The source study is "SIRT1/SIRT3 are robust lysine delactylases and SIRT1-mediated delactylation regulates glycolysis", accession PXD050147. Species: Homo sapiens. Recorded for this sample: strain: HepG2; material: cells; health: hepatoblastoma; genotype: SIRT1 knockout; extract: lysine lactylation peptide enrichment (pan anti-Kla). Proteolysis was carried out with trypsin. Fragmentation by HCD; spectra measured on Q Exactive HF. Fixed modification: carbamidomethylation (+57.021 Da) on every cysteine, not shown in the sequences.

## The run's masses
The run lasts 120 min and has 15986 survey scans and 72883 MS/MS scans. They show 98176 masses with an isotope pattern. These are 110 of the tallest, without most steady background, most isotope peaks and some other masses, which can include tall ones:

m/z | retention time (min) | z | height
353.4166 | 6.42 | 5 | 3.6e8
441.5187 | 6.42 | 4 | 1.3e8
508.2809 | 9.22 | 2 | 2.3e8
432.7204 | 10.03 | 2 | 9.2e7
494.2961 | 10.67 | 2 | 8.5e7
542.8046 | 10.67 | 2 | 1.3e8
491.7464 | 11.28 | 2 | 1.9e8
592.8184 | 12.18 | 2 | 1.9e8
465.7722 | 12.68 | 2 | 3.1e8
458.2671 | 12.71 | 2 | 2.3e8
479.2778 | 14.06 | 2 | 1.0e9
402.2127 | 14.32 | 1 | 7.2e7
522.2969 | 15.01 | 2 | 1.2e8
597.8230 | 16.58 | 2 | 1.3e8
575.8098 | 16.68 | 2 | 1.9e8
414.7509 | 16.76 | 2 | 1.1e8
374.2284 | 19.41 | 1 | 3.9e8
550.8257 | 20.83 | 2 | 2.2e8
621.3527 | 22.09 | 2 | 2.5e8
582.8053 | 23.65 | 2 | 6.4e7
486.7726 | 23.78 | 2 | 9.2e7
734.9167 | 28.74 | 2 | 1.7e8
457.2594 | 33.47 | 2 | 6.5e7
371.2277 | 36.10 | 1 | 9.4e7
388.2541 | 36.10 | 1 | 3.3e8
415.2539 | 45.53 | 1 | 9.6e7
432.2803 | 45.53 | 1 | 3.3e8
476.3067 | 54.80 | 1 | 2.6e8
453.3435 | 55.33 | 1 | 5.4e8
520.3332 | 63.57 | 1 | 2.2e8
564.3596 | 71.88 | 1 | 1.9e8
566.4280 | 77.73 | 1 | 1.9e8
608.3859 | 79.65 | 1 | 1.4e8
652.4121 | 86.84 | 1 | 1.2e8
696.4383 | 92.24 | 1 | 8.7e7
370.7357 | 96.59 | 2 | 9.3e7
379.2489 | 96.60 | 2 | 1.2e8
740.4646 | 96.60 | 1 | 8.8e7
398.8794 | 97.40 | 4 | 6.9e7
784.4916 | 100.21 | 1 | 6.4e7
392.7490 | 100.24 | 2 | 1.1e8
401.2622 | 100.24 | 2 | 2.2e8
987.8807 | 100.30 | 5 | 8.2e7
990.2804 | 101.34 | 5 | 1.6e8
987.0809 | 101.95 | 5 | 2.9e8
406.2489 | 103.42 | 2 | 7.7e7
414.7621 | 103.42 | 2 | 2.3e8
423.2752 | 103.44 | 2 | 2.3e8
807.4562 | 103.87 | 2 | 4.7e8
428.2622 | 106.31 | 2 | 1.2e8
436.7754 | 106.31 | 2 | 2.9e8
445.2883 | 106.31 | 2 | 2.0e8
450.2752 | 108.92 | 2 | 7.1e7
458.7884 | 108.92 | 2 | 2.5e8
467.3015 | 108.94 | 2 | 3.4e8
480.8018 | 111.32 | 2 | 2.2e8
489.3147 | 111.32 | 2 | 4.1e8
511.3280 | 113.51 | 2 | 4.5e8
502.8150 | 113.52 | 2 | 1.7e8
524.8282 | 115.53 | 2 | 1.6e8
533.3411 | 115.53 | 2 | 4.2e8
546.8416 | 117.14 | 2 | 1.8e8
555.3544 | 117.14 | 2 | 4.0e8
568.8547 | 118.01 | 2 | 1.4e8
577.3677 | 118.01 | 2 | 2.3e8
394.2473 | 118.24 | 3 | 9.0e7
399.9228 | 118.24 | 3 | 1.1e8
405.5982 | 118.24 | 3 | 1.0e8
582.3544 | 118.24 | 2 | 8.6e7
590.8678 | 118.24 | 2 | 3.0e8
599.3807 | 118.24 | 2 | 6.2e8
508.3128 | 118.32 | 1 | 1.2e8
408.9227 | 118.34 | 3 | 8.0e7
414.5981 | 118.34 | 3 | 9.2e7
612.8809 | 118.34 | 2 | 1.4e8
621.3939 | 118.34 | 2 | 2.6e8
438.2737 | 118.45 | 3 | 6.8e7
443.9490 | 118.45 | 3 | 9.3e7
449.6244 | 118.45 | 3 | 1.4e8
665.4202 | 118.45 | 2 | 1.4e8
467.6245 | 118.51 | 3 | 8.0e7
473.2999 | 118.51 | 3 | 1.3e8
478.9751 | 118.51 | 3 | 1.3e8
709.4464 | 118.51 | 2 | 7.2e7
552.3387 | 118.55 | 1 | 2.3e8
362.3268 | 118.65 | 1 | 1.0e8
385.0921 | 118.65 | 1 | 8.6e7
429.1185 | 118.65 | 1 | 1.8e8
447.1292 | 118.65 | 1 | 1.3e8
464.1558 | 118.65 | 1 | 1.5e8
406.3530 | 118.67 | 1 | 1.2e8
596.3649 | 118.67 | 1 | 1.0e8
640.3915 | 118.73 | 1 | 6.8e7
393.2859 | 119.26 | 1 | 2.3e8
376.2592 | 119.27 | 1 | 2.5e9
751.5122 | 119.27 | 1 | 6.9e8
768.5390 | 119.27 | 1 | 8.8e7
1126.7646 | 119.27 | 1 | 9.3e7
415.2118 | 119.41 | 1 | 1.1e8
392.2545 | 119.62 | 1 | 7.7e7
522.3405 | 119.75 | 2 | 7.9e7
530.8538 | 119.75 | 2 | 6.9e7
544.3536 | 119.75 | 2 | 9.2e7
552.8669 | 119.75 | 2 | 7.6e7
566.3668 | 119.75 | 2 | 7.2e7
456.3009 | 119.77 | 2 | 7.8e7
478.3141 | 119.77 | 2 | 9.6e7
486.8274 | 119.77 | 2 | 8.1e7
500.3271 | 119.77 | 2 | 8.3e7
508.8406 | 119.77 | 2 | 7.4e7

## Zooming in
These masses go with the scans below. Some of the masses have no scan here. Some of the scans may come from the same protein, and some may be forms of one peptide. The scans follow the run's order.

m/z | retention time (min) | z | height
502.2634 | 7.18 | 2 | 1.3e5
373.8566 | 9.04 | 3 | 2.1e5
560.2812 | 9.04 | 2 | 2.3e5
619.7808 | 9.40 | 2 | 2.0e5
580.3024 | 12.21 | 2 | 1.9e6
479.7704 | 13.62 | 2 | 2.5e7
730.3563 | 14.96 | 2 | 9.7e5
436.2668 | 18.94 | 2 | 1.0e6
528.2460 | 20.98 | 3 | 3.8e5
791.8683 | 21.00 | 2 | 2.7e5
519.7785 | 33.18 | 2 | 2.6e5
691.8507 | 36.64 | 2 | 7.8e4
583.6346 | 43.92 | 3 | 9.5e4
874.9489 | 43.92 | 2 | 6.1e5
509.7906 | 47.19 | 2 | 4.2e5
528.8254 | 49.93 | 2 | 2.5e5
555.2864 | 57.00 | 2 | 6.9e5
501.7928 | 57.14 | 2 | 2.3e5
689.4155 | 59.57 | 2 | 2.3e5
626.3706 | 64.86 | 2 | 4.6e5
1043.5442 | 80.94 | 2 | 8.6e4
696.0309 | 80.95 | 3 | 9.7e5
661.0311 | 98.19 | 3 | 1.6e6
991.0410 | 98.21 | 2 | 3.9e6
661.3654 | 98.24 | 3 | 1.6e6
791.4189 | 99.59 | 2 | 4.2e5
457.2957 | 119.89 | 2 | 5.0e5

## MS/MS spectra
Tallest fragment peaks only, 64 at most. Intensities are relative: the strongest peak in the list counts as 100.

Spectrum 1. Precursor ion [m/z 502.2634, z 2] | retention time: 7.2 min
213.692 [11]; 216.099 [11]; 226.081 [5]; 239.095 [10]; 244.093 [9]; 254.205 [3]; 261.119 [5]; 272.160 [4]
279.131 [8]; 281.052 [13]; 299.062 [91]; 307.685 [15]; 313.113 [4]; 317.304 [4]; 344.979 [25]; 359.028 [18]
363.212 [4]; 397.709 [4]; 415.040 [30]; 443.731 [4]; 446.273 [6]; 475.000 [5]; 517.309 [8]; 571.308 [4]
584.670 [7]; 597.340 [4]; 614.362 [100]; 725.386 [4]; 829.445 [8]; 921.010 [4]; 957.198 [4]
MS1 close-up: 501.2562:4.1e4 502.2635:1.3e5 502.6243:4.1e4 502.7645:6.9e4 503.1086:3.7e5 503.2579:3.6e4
Sequence: SSSQPAAK[Lactyl]R
Confidence: probable, 90%
Source protein: Metastasis-associated protein MTA2 (MTA2, O94776)
Interpreted peaks:
* 244.093 = b3-18
* 307.685 = y5^2
* 446.273 = y3
* 517.309 = y4
* 597.340 = y5-17
* 614.362 = y5

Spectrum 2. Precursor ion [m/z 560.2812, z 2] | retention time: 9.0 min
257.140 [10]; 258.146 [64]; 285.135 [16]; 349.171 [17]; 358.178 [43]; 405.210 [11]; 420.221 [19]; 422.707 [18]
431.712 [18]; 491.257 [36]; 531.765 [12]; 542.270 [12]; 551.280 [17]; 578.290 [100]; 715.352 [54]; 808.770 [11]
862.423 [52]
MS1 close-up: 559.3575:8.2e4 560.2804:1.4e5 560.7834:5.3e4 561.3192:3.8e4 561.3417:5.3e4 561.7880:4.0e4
Sequence: GK[Lactyl]FHSASASR
Confidence: probable, 90%
Source protein: MAX gene-associated protein (MGA, Q8IWI9)
Interpreted peaks:
* 257.140 = FH-28 internal
* 258.146 = b2
* 285.135 = FH internal
* 349.171 = y7-18^2
* 358.178 = y7^2
* 405.210 = b3
* 420.221 = y4
* 422.707 = y8-18^2
* 431.712 = y8^2
* 491.257 = y5
* 531.765 = y9^2
* 542.270 = b4
* 551.280 = parent-18^2
* 578.290 = y6
* 715.352 = y7
* 862.423 = y8

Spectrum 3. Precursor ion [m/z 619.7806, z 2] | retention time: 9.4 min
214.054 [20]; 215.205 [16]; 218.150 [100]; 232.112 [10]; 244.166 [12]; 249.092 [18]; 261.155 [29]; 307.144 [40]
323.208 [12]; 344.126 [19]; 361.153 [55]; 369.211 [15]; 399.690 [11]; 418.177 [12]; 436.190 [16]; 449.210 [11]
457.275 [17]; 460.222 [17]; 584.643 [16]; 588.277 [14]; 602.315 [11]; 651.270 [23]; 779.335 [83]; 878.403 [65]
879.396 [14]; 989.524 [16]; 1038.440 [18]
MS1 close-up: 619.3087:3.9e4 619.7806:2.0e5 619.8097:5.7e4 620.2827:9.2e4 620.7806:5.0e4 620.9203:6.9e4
Sequence: K[Lactyl]CVGASQECK
Confidence: probable, 90%
Source protein: MAX gene-associated protein (MGA, Q8IWI9)
Interpreted peaks:
* 307.144 = y2
* 344.126 = b2-17
* 361.153 = b2
* 418.177 = y3-18
* 436.190 = y3
* 460.222 = b3
* 588.277 = b5
* 651.270 = y5
* 779.335 = y7
* 878.403 = y8
* 1038.440 = y9

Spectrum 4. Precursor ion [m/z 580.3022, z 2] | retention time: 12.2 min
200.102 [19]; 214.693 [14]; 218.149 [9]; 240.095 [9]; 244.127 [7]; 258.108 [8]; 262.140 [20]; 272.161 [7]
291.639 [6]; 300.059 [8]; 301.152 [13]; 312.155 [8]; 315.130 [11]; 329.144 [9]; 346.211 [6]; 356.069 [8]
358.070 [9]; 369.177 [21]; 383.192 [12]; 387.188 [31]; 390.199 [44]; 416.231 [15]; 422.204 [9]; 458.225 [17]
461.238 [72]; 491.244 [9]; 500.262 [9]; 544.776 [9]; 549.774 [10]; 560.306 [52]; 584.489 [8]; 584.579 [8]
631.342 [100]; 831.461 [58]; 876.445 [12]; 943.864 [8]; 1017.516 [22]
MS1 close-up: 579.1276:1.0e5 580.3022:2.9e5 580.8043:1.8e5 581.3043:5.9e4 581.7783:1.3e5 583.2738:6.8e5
Sequence: AAGEK[Lactyl]AVAGADK
Confidence: probable, 90%
Source protein: ETS domain-containing transcription factor ERF (ERF, P50548)
Interpreted peaks:
* 200.102 = b3
* 244.127 = y2-18
* 258.108 = AGE internal
* 262.140 = y2
* 272.161 = K[Lactyl]A internal
* 301.152 = a4
* 315.130 = AGAD internal
* 329.144 = b4
* 369.177 = GEK[Lactyl]-18 internal
* 387.188 = GEK[Lactyl] internal
* 390.199 = y4
* 416.231 = y8^2
* 458.225 = AGEK[Lactyl] internal
* 461.238 = y5
* 500.262 = y10-18^2
* 544.776 = y11^2
* 560.306 = y6
* 631.342 = y7
* 831.461 = y8
* 1017.516 = y10

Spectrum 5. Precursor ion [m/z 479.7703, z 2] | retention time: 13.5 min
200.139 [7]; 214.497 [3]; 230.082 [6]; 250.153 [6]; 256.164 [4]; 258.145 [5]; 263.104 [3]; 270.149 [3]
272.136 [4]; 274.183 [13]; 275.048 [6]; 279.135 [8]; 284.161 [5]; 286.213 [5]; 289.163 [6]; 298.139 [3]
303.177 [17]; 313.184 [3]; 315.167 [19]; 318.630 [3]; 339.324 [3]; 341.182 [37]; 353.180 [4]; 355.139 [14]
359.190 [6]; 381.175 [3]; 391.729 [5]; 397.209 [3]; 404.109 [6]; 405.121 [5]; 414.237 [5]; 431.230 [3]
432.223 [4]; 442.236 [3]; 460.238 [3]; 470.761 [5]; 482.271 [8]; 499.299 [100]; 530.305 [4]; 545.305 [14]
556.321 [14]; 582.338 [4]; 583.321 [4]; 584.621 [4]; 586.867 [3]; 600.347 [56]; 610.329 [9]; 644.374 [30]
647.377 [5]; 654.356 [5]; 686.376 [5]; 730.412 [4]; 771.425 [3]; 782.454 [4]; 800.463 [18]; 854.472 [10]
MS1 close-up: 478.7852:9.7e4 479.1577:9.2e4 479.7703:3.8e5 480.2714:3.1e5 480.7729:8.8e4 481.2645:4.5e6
Sequence: GTK[Lactyl]TPINR
Confidence: favoured, 75%
Source protein: Metastasis-associated protein MTA2 (MTA2, O94776), if the peptide is right
Interpreted peaks:
* 250.153 = y4^2
* 272.136 = y2-17
* 289.163 = y2
* 341.182 = b3-18
* 359.190 = b3
* 391.729 = y6-18^2
* 460.238 = b4
* 470.761 = parent-18^2
* 482.271 = y4-17
* 499.299 = y4
* 582.338 = y5-18
* 583.321 = y5-17
* 600.347 = y5
* 782.454 = y6-18
* 800.463 = y6

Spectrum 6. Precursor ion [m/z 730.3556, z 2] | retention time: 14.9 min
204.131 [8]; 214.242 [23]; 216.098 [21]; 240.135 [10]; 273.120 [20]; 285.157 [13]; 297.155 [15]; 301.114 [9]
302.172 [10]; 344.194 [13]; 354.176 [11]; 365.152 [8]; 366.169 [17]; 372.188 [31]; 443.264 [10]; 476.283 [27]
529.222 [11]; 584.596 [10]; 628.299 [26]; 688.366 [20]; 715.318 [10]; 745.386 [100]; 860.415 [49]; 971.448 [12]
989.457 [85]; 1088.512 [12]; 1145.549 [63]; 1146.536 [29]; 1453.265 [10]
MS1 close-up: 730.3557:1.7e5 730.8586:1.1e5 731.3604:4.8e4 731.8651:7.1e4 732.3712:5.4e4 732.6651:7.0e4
Sequence: VSQGVEDGPDTK[Lactyl]R
Confidence: favoured, 75%
Source protein: SUMO-activating enzyme subunit 1 (SAE1, Q9UBE0), if the peptide is right
Interpreted peaks:
* 216.098 = SQ internal
* 273.120 = SQG internal
* 285.157 = QGV internal
* 297.155 = b3-18
* 302.172 = TK[Lactyl] internal
* 344.194 = a4
* 354.176 = b4-18
* 372.188 = b4
* 476.283 = y3
* 628.299 = y11-18^2
* 688.366 = y5
* 715.318 = b7
* 745.386 = y6
* 860.415 = y7
* 971.448 = y8-18
* 989.457 = y8
* 1088.512 = y9
* 1145.549 = y10

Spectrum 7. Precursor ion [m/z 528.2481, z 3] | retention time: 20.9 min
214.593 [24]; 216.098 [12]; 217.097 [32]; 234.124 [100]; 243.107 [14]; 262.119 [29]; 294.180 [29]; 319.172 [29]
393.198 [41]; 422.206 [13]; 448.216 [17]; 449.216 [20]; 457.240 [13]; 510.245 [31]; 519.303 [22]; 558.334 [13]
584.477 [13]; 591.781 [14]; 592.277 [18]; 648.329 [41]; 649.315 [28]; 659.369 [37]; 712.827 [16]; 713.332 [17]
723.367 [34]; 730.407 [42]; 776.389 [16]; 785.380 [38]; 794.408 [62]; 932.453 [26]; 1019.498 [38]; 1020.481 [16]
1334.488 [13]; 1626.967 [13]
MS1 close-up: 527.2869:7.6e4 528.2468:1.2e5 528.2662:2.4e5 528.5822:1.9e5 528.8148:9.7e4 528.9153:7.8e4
Sequence: ASGANYSFHK[Lactyl]ESGR
Confidence: probable, 90%
Source protein: Drebrin-like protein (DBNL, Q9UJU6)
Interpreted peaks:
* 216.098 = b3
* 243.107 = GAN internal
* 319.172 = y3
* 393.198 = y6^2
* 448.216 = y4
* 510.245 = y8^2
* 591.781 = y9^2
* 648.329 = y5
* 712.827 = y12^2
* 713.332 = y12^2 isotope
* 785.380 = y6
* 932.453 = y7
* 1019.498 = y8

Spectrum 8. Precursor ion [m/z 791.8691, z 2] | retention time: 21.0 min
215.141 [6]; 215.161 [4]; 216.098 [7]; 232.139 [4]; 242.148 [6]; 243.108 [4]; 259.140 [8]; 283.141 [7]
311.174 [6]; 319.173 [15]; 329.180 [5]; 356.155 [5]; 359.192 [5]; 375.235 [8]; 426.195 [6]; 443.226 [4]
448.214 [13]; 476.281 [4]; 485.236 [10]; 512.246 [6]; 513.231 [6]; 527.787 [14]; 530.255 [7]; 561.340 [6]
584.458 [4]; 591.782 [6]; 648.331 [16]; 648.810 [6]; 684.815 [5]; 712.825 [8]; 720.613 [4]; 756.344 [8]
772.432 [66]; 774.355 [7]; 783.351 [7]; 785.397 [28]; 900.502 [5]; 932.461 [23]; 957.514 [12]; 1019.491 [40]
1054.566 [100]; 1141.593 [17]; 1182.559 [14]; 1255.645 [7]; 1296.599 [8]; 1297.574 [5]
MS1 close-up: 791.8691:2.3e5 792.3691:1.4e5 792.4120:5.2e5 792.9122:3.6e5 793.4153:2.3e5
The same neutral mass as scan 7, at another charge and at about the same time. Recurring here: that scan's y3, y4, y5, y6, y7, y8, y9^2 and y12^2.
Sequence: ASGANYSFHK[Lactyl]ESGR
Confidence: probable, 90%
Source protein: Drebrin-like protein (DBNL, Q9UJU6)
Interpreted peaks:
* 216.098 = b3
* 232.139 = y2
* 243.108 = GAN internal
* 319.173 = y3
* 448.214 = y4
* 591.782 = y9^2
* 648.331 = y5
* 648.810 = y10^2
* 712.825 = y12^2
* 756.344 = y13^2
* 783.351 = parent-17^2
* 785.397 = y6
* 932.461 = y7
* 1019.491 = y8
* 1182.559 = y9
* 1296.599 = y10

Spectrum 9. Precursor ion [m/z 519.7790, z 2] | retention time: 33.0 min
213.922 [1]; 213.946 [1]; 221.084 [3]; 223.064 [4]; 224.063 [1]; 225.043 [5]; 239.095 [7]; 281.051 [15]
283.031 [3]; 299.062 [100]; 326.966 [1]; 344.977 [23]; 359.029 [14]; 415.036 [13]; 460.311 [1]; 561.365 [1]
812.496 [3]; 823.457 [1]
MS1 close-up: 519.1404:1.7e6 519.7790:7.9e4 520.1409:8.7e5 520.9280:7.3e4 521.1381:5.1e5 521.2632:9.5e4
Sequence: TNDFTK[Lactyl]IK
Confidence: outside chance, 35%
Alternatives: TNDFTKIK[Lactyl] (outside chance, 5%)
These differ only in where the modification sits.
Source protein: MAX gene-associated protein (MGA, Q8IWI9), if the peptide is right
Interpreted peaks for the first candidate:
* 460.311 = y3
* 561.365 = y4
* 823.457 = y6

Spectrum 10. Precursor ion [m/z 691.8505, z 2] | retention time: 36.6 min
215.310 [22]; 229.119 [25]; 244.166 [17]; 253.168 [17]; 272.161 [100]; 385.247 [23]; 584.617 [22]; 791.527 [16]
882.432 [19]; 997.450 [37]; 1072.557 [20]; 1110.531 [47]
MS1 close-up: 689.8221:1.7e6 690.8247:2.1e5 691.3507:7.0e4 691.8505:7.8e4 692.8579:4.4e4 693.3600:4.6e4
Sequence: AK[Lactyl]LDSSETTMVK as its M+1 isotope
Confidence: uncertain, 40%
Source protein: SUMO-activating enzyme subunit 1 (SAE1, Q9UBE0), if the peptide is right
Interpreted peaks:
* 229.119 = LD internal
* 244.166 = a2
* 272.161 = b2
* 385.247 = b3
* 882.432 = y8
* 997.450 = y9
* 1110.531 = y10

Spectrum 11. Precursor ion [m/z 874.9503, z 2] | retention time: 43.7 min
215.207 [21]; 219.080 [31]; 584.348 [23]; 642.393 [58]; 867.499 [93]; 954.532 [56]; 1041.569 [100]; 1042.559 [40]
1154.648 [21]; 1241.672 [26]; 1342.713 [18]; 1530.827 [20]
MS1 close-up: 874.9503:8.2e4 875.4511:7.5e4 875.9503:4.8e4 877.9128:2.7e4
Sequence: AM[Oxidation]STTSISSPQPGK[Lactyl]LR
Confidence: probable, 90%
Source protein: Drebrin-like protein (DBNL, Q9UJU6)
Interpreted peaks:
* 219.080 = b2
* 642.393 = y5
* 867.499 = y7
* 954.532 = y8
* 1041.569 = y9
* 1154.648 = y10
* 1241.672 = y11
* 1342.713 = y12
* 1530.827 = y14

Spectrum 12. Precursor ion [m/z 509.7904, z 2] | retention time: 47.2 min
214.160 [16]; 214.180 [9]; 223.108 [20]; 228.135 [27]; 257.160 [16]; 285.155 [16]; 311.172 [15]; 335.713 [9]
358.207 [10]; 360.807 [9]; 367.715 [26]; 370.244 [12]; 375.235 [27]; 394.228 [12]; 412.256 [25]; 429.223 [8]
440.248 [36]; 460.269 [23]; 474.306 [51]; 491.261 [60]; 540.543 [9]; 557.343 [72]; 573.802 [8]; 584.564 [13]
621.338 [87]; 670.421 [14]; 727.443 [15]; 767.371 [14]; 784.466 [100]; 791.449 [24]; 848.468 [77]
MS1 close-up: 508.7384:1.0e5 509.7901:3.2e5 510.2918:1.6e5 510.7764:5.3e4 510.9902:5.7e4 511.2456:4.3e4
Sequence: GLGGIM[Oxidation]VK[Lactyl]R
Confidence: favoured, 75%
Source protein: Metastasis-associated protein MTA2 (MTA2, O94776), if the peptide is right
Interpreted peaks:
* 228.135 = b3
* 257.160 = a4
* 285.155 = b4
* 311.172 = y4^2
* 335.713 = y5-64^2
* 358.207 = y2-17
* 367.715 = y5^2
* 375.235 = y2
* 474.306 = y3
* 557.343 = y4-64
* 621.338 = y4
* 670.421 = y5-64
* 727.443 = y6-64
* 784.466 = y7-64
* 791.449 = y6
* 848.468 = y7

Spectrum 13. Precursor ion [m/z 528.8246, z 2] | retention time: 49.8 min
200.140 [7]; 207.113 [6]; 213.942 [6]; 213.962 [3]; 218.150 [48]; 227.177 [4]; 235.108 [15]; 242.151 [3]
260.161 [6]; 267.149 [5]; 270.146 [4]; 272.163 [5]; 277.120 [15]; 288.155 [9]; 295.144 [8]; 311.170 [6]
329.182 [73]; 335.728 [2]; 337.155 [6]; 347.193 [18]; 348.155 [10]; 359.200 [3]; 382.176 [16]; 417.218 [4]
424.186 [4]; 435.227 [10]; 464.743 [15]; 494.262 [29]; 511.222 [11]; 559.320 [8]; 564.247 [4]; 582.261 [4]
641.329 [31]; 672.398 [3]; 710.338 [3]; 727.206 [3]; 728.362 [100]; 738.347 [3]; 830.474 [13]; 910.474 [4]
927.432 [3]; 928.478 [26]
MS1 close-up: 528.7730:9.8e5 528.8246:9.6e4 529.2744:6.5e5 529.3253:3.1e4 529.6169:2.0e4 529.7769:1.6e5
Sequence: LLTGIK[Lactyl]SPR
Confidence: uncertain, 40%
Source protein: MAX gene-associated protein (MGA, Q8IWI9), if the peptide is right
Interpreted peaks:
* 227.177 = b2
* 359.200 = y3
* 559.320 = y4
* 672.398 = y5
* 830.474 = y7

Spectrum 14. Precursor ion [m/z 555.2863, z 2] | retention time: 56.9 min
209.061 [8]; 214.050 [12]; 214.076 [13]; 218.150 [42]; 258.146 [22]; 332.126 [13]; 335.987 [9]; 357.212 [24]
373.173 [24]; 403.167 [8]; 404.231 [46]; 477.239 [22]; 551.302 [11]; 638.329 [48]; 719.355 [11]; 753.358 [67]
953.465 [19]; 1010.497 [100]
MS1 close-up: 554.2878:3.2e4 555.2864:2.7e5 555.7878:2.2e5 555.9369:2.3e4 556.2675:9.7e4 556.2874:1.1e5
Sequence: VGK[Lactyl]DSFWAK
Confidence: probable, 90%
Source protein: Drebrin-like protein (DBNL, Q9UJU6)
Interpreted peaks:
* 218.150 = y2
* 258.146 = GK[Lactyl] internal
* 357.212 = b3
* 373.173 = GK[Lactyl]D internal
* 404.231 = y3
* 477.239 = y7^2
* 551.302 = y4
* 638.329 = y5
* 753.358 = y6
* 953.465 = y7
* 1010.497 = y8

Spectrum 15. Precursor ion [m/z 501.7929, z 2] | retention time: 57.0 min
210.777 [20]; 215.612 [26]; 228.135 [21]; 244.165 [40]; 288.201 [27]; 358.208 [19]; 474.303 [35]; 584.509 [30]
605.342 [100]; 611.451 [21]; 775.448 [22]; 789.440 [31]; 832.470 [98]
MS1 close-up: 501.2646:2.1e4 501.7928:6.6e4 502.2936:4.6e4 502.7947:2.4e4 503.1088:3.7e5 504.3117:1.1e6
Sequence: GLGGIMVK[Lactyl]R
Confidence: favoured, 75%
Source protein: Metastasis-associated protein MTA2 (MTA2, O94776), if the peptide is right
Interpreted peaks:
* 228.135 = b3
* 358.208 = y2-17
* 474.303 = y3
* 605.342 = y4
* 775.448 = y6
* 832.470 = y7

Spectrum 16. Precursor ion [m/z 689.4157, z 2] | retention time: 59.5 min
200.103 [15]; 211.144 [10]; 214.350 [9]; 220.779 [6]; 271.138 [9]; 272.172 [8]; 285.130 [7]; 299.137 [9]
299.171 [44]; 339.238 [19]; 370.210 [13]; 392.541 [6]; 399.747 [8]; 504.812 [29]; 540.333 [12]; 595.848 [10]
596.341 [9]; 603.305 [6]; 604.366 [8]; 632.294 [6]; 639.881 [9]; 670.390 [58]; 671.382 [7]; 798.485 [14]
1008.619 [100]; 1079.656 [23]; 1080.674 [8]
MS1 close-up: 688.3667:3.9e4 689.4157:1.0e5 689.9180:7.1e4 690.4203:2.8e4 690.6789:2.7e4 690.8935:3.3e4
Sequence: VAQAPLKPK[Lactyl]TPR
Confidence: probable, 90%
Source protein: Metastasis-associated protein MTA2 (MTA2, O94776)
Interpreted peaks:
* 200.103 = AQ internal
* 211.144 = PL internal
* 271.138 = AQA internal
* 272.172 = y2
* 299.171 = b3
* 339.238 = PLK internal
* 370.210 = b4
* 399.747 = y6^2
* 504.812 = y8^2
* 540.333 = y9^2
* 595.848 = y10-17^2
* 604.366 = y10^2
* 639.881 = y11^2
* 670.390 = y5
* 798.485 = y6
* 1008.619 = y8
* 1079.656 = y9

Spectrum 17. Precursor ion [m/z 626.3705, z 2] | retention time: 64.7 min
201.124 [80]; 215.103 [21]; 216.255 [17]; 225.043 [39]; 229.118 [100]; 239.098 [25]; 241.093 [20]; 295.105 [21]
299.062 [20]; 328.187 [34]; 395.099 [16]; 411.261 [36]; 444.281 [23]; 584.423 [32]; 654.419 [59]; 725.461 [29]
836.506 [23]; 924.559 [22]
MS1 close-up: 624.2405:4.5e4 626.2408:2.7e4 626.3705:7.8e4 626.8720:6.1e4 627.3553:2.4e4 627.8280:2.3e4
Sequence: DLVAQAPLK[Lactyl]PK
Confidence: favoured, 65%
Alternatives: DLVAQAPLKPK[Lactyl] (outside chance, 5%)
These differ only in where the modification sits.
Source protein: Metastasis-associated protein MTA2 (MTA2, O94776), if the peptide is right
Interpreted peaks for the first candidate:
* 201.124 = a2
* 229.118 = b2
* 328.187 = b3
* 411.261 = PLK[Lactyl] internal
* 444.281 = y3
* 654.419 = y5
* 725.461 = y6
* 924.559 = y8

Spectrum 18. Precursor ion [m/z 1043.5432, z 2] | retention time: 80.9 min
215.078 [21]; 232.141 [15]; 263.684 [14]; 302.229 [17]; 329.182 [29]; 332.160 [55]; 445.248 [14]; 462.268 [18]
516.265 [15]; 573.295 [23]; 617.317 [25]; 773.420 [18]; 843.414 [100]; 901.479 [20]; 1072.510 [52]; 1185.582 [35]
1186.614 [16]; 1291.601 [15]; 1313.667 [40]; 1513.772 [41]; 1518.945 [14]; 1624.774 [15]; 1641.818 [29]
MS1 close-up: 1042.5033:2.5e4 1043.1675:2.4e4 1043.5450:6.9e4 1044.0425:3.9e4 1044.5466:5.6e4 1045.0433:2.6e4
Sequence: SPFLQK[Lactyl]QLTQPETHFGR
Confidence: probable, 90%
Source protein: Drebrin-like protein (DBNL, Q9UJU6)
Interpreted peaks:
* 232.141 = y2
* 329.182 = QK[Lactyl] internal
* 332.160 = b3
* 445.248 = b4
* 516.265 = y4
* 573.295 = b5
* 617.317 = y5
* 773.420 = b6
* 843.414 = y7
* 901.479 = b7
* 1072.510 = y9
* 1185.582 = y10
* 1313.667 = y11
* 1513.772 = y12
* 1641.818 = y13

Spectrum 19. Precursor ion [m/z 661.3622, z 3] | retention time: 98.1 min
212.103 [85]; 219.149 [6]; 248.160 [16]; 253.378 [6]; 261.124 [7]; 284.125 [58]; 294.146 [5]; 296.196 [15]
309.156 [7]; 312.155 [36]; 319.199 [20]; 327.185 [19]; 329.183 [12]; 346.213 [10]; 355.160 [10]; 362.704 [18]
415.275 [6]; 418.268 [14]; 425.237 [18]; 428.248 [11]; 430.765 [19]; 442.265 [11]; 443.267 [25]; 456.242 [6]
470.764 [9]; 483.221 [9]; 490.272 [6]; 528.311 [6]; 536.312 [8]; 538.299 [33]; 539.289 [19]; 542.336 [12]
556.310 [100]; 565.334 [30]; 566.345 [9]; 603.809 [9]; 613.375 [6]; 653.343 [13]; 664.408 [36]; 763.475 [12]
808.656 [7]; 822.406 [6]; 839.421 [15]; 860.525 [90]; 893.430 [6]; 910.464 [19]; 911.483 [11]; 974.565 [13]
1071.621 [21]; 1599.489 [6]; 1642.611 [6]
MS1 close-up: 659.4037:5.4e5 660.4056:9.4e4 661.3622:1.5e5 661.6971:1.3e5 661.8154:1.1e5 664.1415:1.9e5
Sequence: QK[Lactyl]LNPADAPNPVVFVATK as its M+1 isotope
Confidence: probable, 90%
Source protein: Metastasis-associated protein MTA2 (MTA2, O94776)
Interpreted peaks:
* 212.103 = NP internal
* 248.160 = y2
* 284.125 = PAD internal
* 296.196 = PVV internal
* 309.156 = PNP internal
* 312.155 = b2-17
* 319.199 = y3
* 327.185 = b5^2
* 329.183 = b2
* 346.213 = VVF internal
* 355.160 = PADA internal
* 362.704 = b6^2
* 418.268 = y4
* 425.237 = b3-17
* 428.248 = K[Lactyl]LN internal
* 430.765 = y8^2
* 442.265 = b3
* 443.267 = PVVF internal
* 528.311 = a4
* 536.312 = y10^2
* 538.299 = b4-18
* 539.289 = b4-17
* 542.336 = PVVFV internal
* 556.310 = b4
* 565.334 = y5
* 613.375 = PVVFVA internal
* 664.408 = y6
* 763.475 = y7
* 822.406 = b7-17
* 839.421 = b7
* 860.525 = y8
* 893.430 = b8-17
* 910.464 = b8
* 974.565 = y9
* 1071.621 = y10

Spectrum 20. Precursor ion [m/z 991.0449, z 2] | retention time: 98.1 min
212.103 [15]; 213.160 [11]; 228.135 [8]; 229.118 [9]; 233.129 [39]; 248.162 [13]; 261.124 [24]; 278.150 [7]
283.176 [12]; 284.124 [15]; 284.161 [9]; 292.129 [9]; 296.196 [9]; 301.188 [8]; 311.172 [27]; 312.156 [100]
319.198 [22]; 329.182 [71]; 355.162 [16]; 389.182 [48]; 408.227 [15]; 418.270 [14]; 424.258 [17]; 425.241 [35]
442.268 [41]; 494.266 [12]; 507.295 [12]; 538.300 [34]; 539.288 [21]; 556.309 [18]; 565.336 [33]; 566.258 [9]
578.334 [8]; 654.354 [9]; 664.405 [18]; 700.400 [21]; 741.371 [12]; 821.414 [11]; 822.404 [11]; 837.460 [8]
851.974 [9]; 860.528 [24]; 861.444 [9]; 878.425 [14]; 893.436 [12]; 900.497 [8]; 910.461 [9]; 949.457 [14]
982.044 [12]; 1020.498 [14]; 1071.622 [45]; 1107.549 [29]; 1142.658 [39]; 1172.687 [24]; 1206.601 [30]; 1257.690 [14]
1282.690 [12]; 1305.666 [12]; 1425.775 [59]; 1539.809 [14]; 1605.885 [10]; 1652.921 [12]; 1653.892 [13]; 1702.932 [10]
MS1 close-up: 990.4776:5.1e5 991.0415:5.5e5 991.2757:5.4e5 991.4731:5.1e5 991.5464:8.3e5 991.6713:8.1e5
Sequence: QK[Lactyl]LNPADAPNPVVFVATK
Confidence: favoured, 75%
Source protein: Metastasis-associated protein MTA2 (MTA2, O94776), if the peptide is right
Interpreted peaks:
* 212.103 = NP internal
* 228.135 = LN internal
* 248.162 = y2
* 284.124 = PAD internal
* 296.196 = PVV internal
* 301.188 = a2
* 311.172 = b2-18
* 312.156 = b2-17
* 319.198 = y3
* 329.182 = b2
* 355.162 = PADA internal
* 408.227 = PNPV internal
* 418.270 = y4
* 424.258 = b3-18
* 425.241 = b3-17
* 442.268 = b3
* 507.295 = PNPVV internal
* 538.300 = b4-18
* 539.288 = b4-17
* 556.309 = b4
* 565.336 = y5
* 566.258 = PADAPN internal
* 664.405 = y6
* 821.414 = b7-18
* 822.404 = b7-17
* 860.528 = y8
* 893.436 = b8-17
* 910.461 = b8
* 982.044 = parent-18^2
* 1071.622 = y10
* 1142.658 = y11
* 1257.690 = y12
* 1425.775 = y14
* 1539.809 = y15
* 1652.921 = y16

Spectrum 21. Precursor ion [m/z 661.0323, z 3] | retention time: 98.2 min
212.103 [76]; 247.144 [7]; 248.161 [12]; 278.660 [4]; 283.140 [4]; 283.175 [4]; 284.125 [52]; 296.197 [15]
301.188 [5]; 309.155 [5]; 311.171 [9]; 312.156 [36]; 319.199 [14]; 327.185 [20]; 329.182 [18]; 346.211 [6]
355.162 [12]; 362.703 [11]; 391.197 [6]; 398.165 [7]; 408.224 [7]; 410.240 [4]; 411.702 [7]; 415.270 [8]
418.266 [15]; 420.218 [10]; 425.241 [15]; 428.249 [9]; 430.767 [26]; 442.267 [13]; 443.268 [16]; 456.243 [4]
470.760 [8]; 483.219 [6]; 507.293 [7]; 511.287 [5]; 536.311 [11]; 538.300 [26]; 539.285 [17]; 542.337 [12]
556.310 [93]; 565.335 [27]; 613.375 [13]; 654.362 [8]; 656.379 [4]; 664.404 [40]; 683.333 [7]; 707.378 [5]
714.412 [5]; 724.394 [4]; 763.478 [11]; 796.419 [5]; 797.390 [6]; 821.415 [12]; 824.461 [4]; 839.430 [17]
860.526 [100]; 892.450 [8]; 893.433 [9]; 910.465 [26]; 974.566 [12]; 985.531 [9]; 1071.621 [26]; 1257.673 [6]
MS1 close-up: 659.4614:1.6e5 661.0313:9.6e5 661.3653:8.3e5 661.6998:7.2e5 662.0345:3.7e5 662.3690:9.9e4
Sequence: QK[Lactyl]LNPADAPNPVVFVATK
Confidence: favoured, 75%
Source protein: Metastasis-associated protein MTA2 (MTA2, O94776), if the peptide is right
Interpreted peaks:
* 212.103 = NP internal
* 247.144 = VF internal
* 248.161 = y2
* 278.660 = b4^2
* 283.140 = NPA internal
* 283.175 = y5^2
* 284.125 = PAD internal
* 296.197 = PVV internal
* 301.188 = a2
* 309.155 = PNP internal
* 311.171 = b2-18
* 312.156 = b2-17
* 319.199 = y3
* 327.185 = b5^2
* 329.182 = b2
* 346.211 = VVF internal
* 355.162 = PADA internal
* 362.703 = b6^2
* 398.165 = NPAD internal
* 408.224 = PNPV internal
* 410.240 = NPVV internal
* 411.702 = b7-17^2
* 418.266 = y4
* 420.218 = b7^2
* 425.241 = b3-17
* 428.249 = K[Lactyl]LN internal
* 430.767 = y8^2
* 442.267 = b3
* 443.268 = PVVF internal
* 507.293 = PNPVV internal
* 536.311 = y10^2
* 538.300 = b4-18
* 539.285 = b4-17
* 542.337 = PVVFV internal
* 556.310 = b4
* 565.335 = y5
* 613.375 = PVVFVA internal
* 654.362 = PNPVVF internal
* 664.404 = y6
* 707.378 = b6-17
* 724.394 = b6
* 763.478 = y7
* 821.415 = b7-18
* 839.430 = b7
* 860.526 = y8
* 892.450 = b8-18
* 893.433 = b8-17
* 910.465 = b8
* 974.566 = y9
* 1071.621 = y10
* 1257.673 = y12

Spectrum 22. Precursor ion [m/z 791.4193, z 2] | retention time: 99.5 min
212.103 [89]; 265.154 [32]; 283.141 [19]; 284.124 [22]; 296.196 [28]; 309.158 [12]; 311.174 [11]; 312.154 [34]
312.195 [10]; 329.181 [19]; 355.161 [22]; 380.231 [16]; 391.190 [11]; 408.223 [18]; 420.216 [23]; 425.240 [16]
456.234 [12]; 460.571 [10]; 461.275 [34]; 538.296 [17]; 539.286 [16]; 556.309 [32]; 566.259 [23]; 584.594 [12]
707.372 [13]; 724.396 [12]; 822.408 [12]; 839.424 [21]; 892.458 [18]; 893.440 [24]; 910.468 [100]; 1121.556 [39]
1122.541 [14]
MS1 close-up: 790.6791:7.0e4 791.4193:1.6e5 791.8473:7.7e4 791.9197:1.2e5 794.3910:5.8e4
Sequence: QK[Lactyl]LNPADAPNPVVF
Confidence: probable, 90%
Source protein: Metastasis-associated protein MTA2 (MTA2, O94776)
Interpreted peaks:
* 212.103 = NP internal
* 265.154 = y2
* 283.141 = NPA internal
* 284.124 = PAD internal
* 296.196 = PVV internal
* 311.174 = b2-18
* 312.154 = b2-17
* 329.181 = b2
* 355.161 = PADA internal
* 408.223 = PNPV internal
* 420.216 = b7^2
* 425.240 = b3-17
* 461.275 = y4
* 538.296 = b4-18
* 539.286 = b4-17
* 556.309 = b4
* 566.259 = PADAPN internal
* 707.372 = b6-17
* 724.396 = b6
* 839.424 = b7
* 892.458 = b8-18
* 893.440 = b8-17
* 910.468 = b8
* 1121.556 = b10

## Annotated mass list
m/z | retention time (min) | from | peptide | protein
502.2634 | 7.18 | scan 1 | SSSQPAAK[Lactyl]R | MTA2
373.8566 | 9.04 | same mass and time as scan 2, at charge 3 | GK[Lactyl]FHSASASR | MGA
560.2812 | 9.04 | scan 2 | GK[Lactyl]FHSASASR | MGA
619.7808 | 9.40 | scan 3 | K[Lactyl]CVGASQECK | MGA
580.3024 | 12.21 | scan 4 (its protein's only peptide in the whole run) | AAGEK[Lactyl]AVAGADK | ERF (rests on one peptide)
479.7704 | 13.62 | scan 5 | GTK[Lactyl]TPINR (uncertain) | MTA2, if the peptide is right
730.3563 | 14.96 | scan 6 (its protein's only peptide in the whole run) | VSQGVEDGPDTK[Lactyl]R (uncertain) | SAE1, if the peptide is right (rests on one peptide)
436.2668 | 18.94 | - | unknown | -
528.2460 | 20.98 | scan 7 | ASGANYSFHK[Lactyl]ESGR | DBNL
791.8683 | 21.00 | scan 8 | ASGANYSFHK[Lactyl]ESGR | DBNL
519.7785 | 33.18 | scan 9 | TNDFTK[Lactyl]IK (only a guess) | MGA, if the peptide is right
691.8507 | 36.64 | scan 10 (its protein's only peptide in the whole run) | AK[Lactyl]LDSSETTMVK as its M+1 isotope (only a guess) | SAE1, if the peptide is right (rests on one peptide)
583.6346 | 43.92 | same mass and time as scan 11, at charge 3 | AM[Oxidation]STTSISSPQPGK[Lactyl]LR | DBNL
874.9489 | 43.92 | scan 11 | AM[Oxidation]STTSISSPQPGK[Lactyl]LR | DBNL
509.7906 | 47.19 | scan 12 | GLGGIM[Oxidation]VK[Lactyl]R (uncertain) | MTA2, if the peptide is right
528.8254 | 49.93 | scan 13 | LLTGIK[Lactyl]SPR (only a guess) | MGA, if the peptide is right
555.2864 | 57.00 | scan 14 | VGK[Lactyl]DSFWAK | DBNL
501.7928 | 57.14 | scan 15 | GLGGIMVK[Lactyl]R (uncertain) | MTA2, if the peptide is right
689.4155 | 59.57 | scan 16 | VAQAPLKPK[Lactyl]TPR | MTA2
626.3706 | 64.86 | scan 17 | DLVAQAPLK[Lactyl]PK (uncertain) | MTA2, if the peptide is right
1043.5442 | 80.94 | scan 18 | SPFLQK[Lactyl]QLTQPETHFGR | DBNL
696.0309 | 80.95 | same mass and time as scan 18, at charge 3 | SPFLQK[Lactyl]QLTQPETHFGR | DBNL
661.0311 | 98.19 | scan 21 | QK[Lactyl]LNPADAPNPVVFVATK (uncertain) | MTA2, if the peptide is right
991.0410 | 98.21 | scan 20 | QK[Lactyl]LNPADAPNPVVFVATK (uncertain) | MTA2, if the peptide is right
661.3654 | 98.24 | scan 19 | QK[Lactyl]LNPADAPNPVVFVATK as its M+1 isotope | MTA2
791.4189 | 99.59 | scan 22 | QK[Lactyl]LNPADAPNPVVF | MTA2
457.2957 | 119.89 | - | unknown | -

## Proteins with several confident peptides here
- Scans 1, 16, 19 and 22: 4 peptides of Metastasis-associated protein MTA2 (MTA2, O94776). These scans cover residues 525-536 and 585-611 of its 668 residues. Scans 5, 12, 15, 17, 20 and 21 may belong here too.
- Scans 2 and 3: 2 peptides of MAX gene-associated protein (MGA, Q8IWI9). These scans cover residues 797-806 and 2185-2194 of its 3065 residues. Scans 9 and 13 may belong here too.
- Scans 7, 8, 11, 14 and 18: 4 peptides of Drebrin-like protein (DBNL, Q9UJU6). These scans cover residues 135-148, 174-182 and 267-299 of its 430 residues.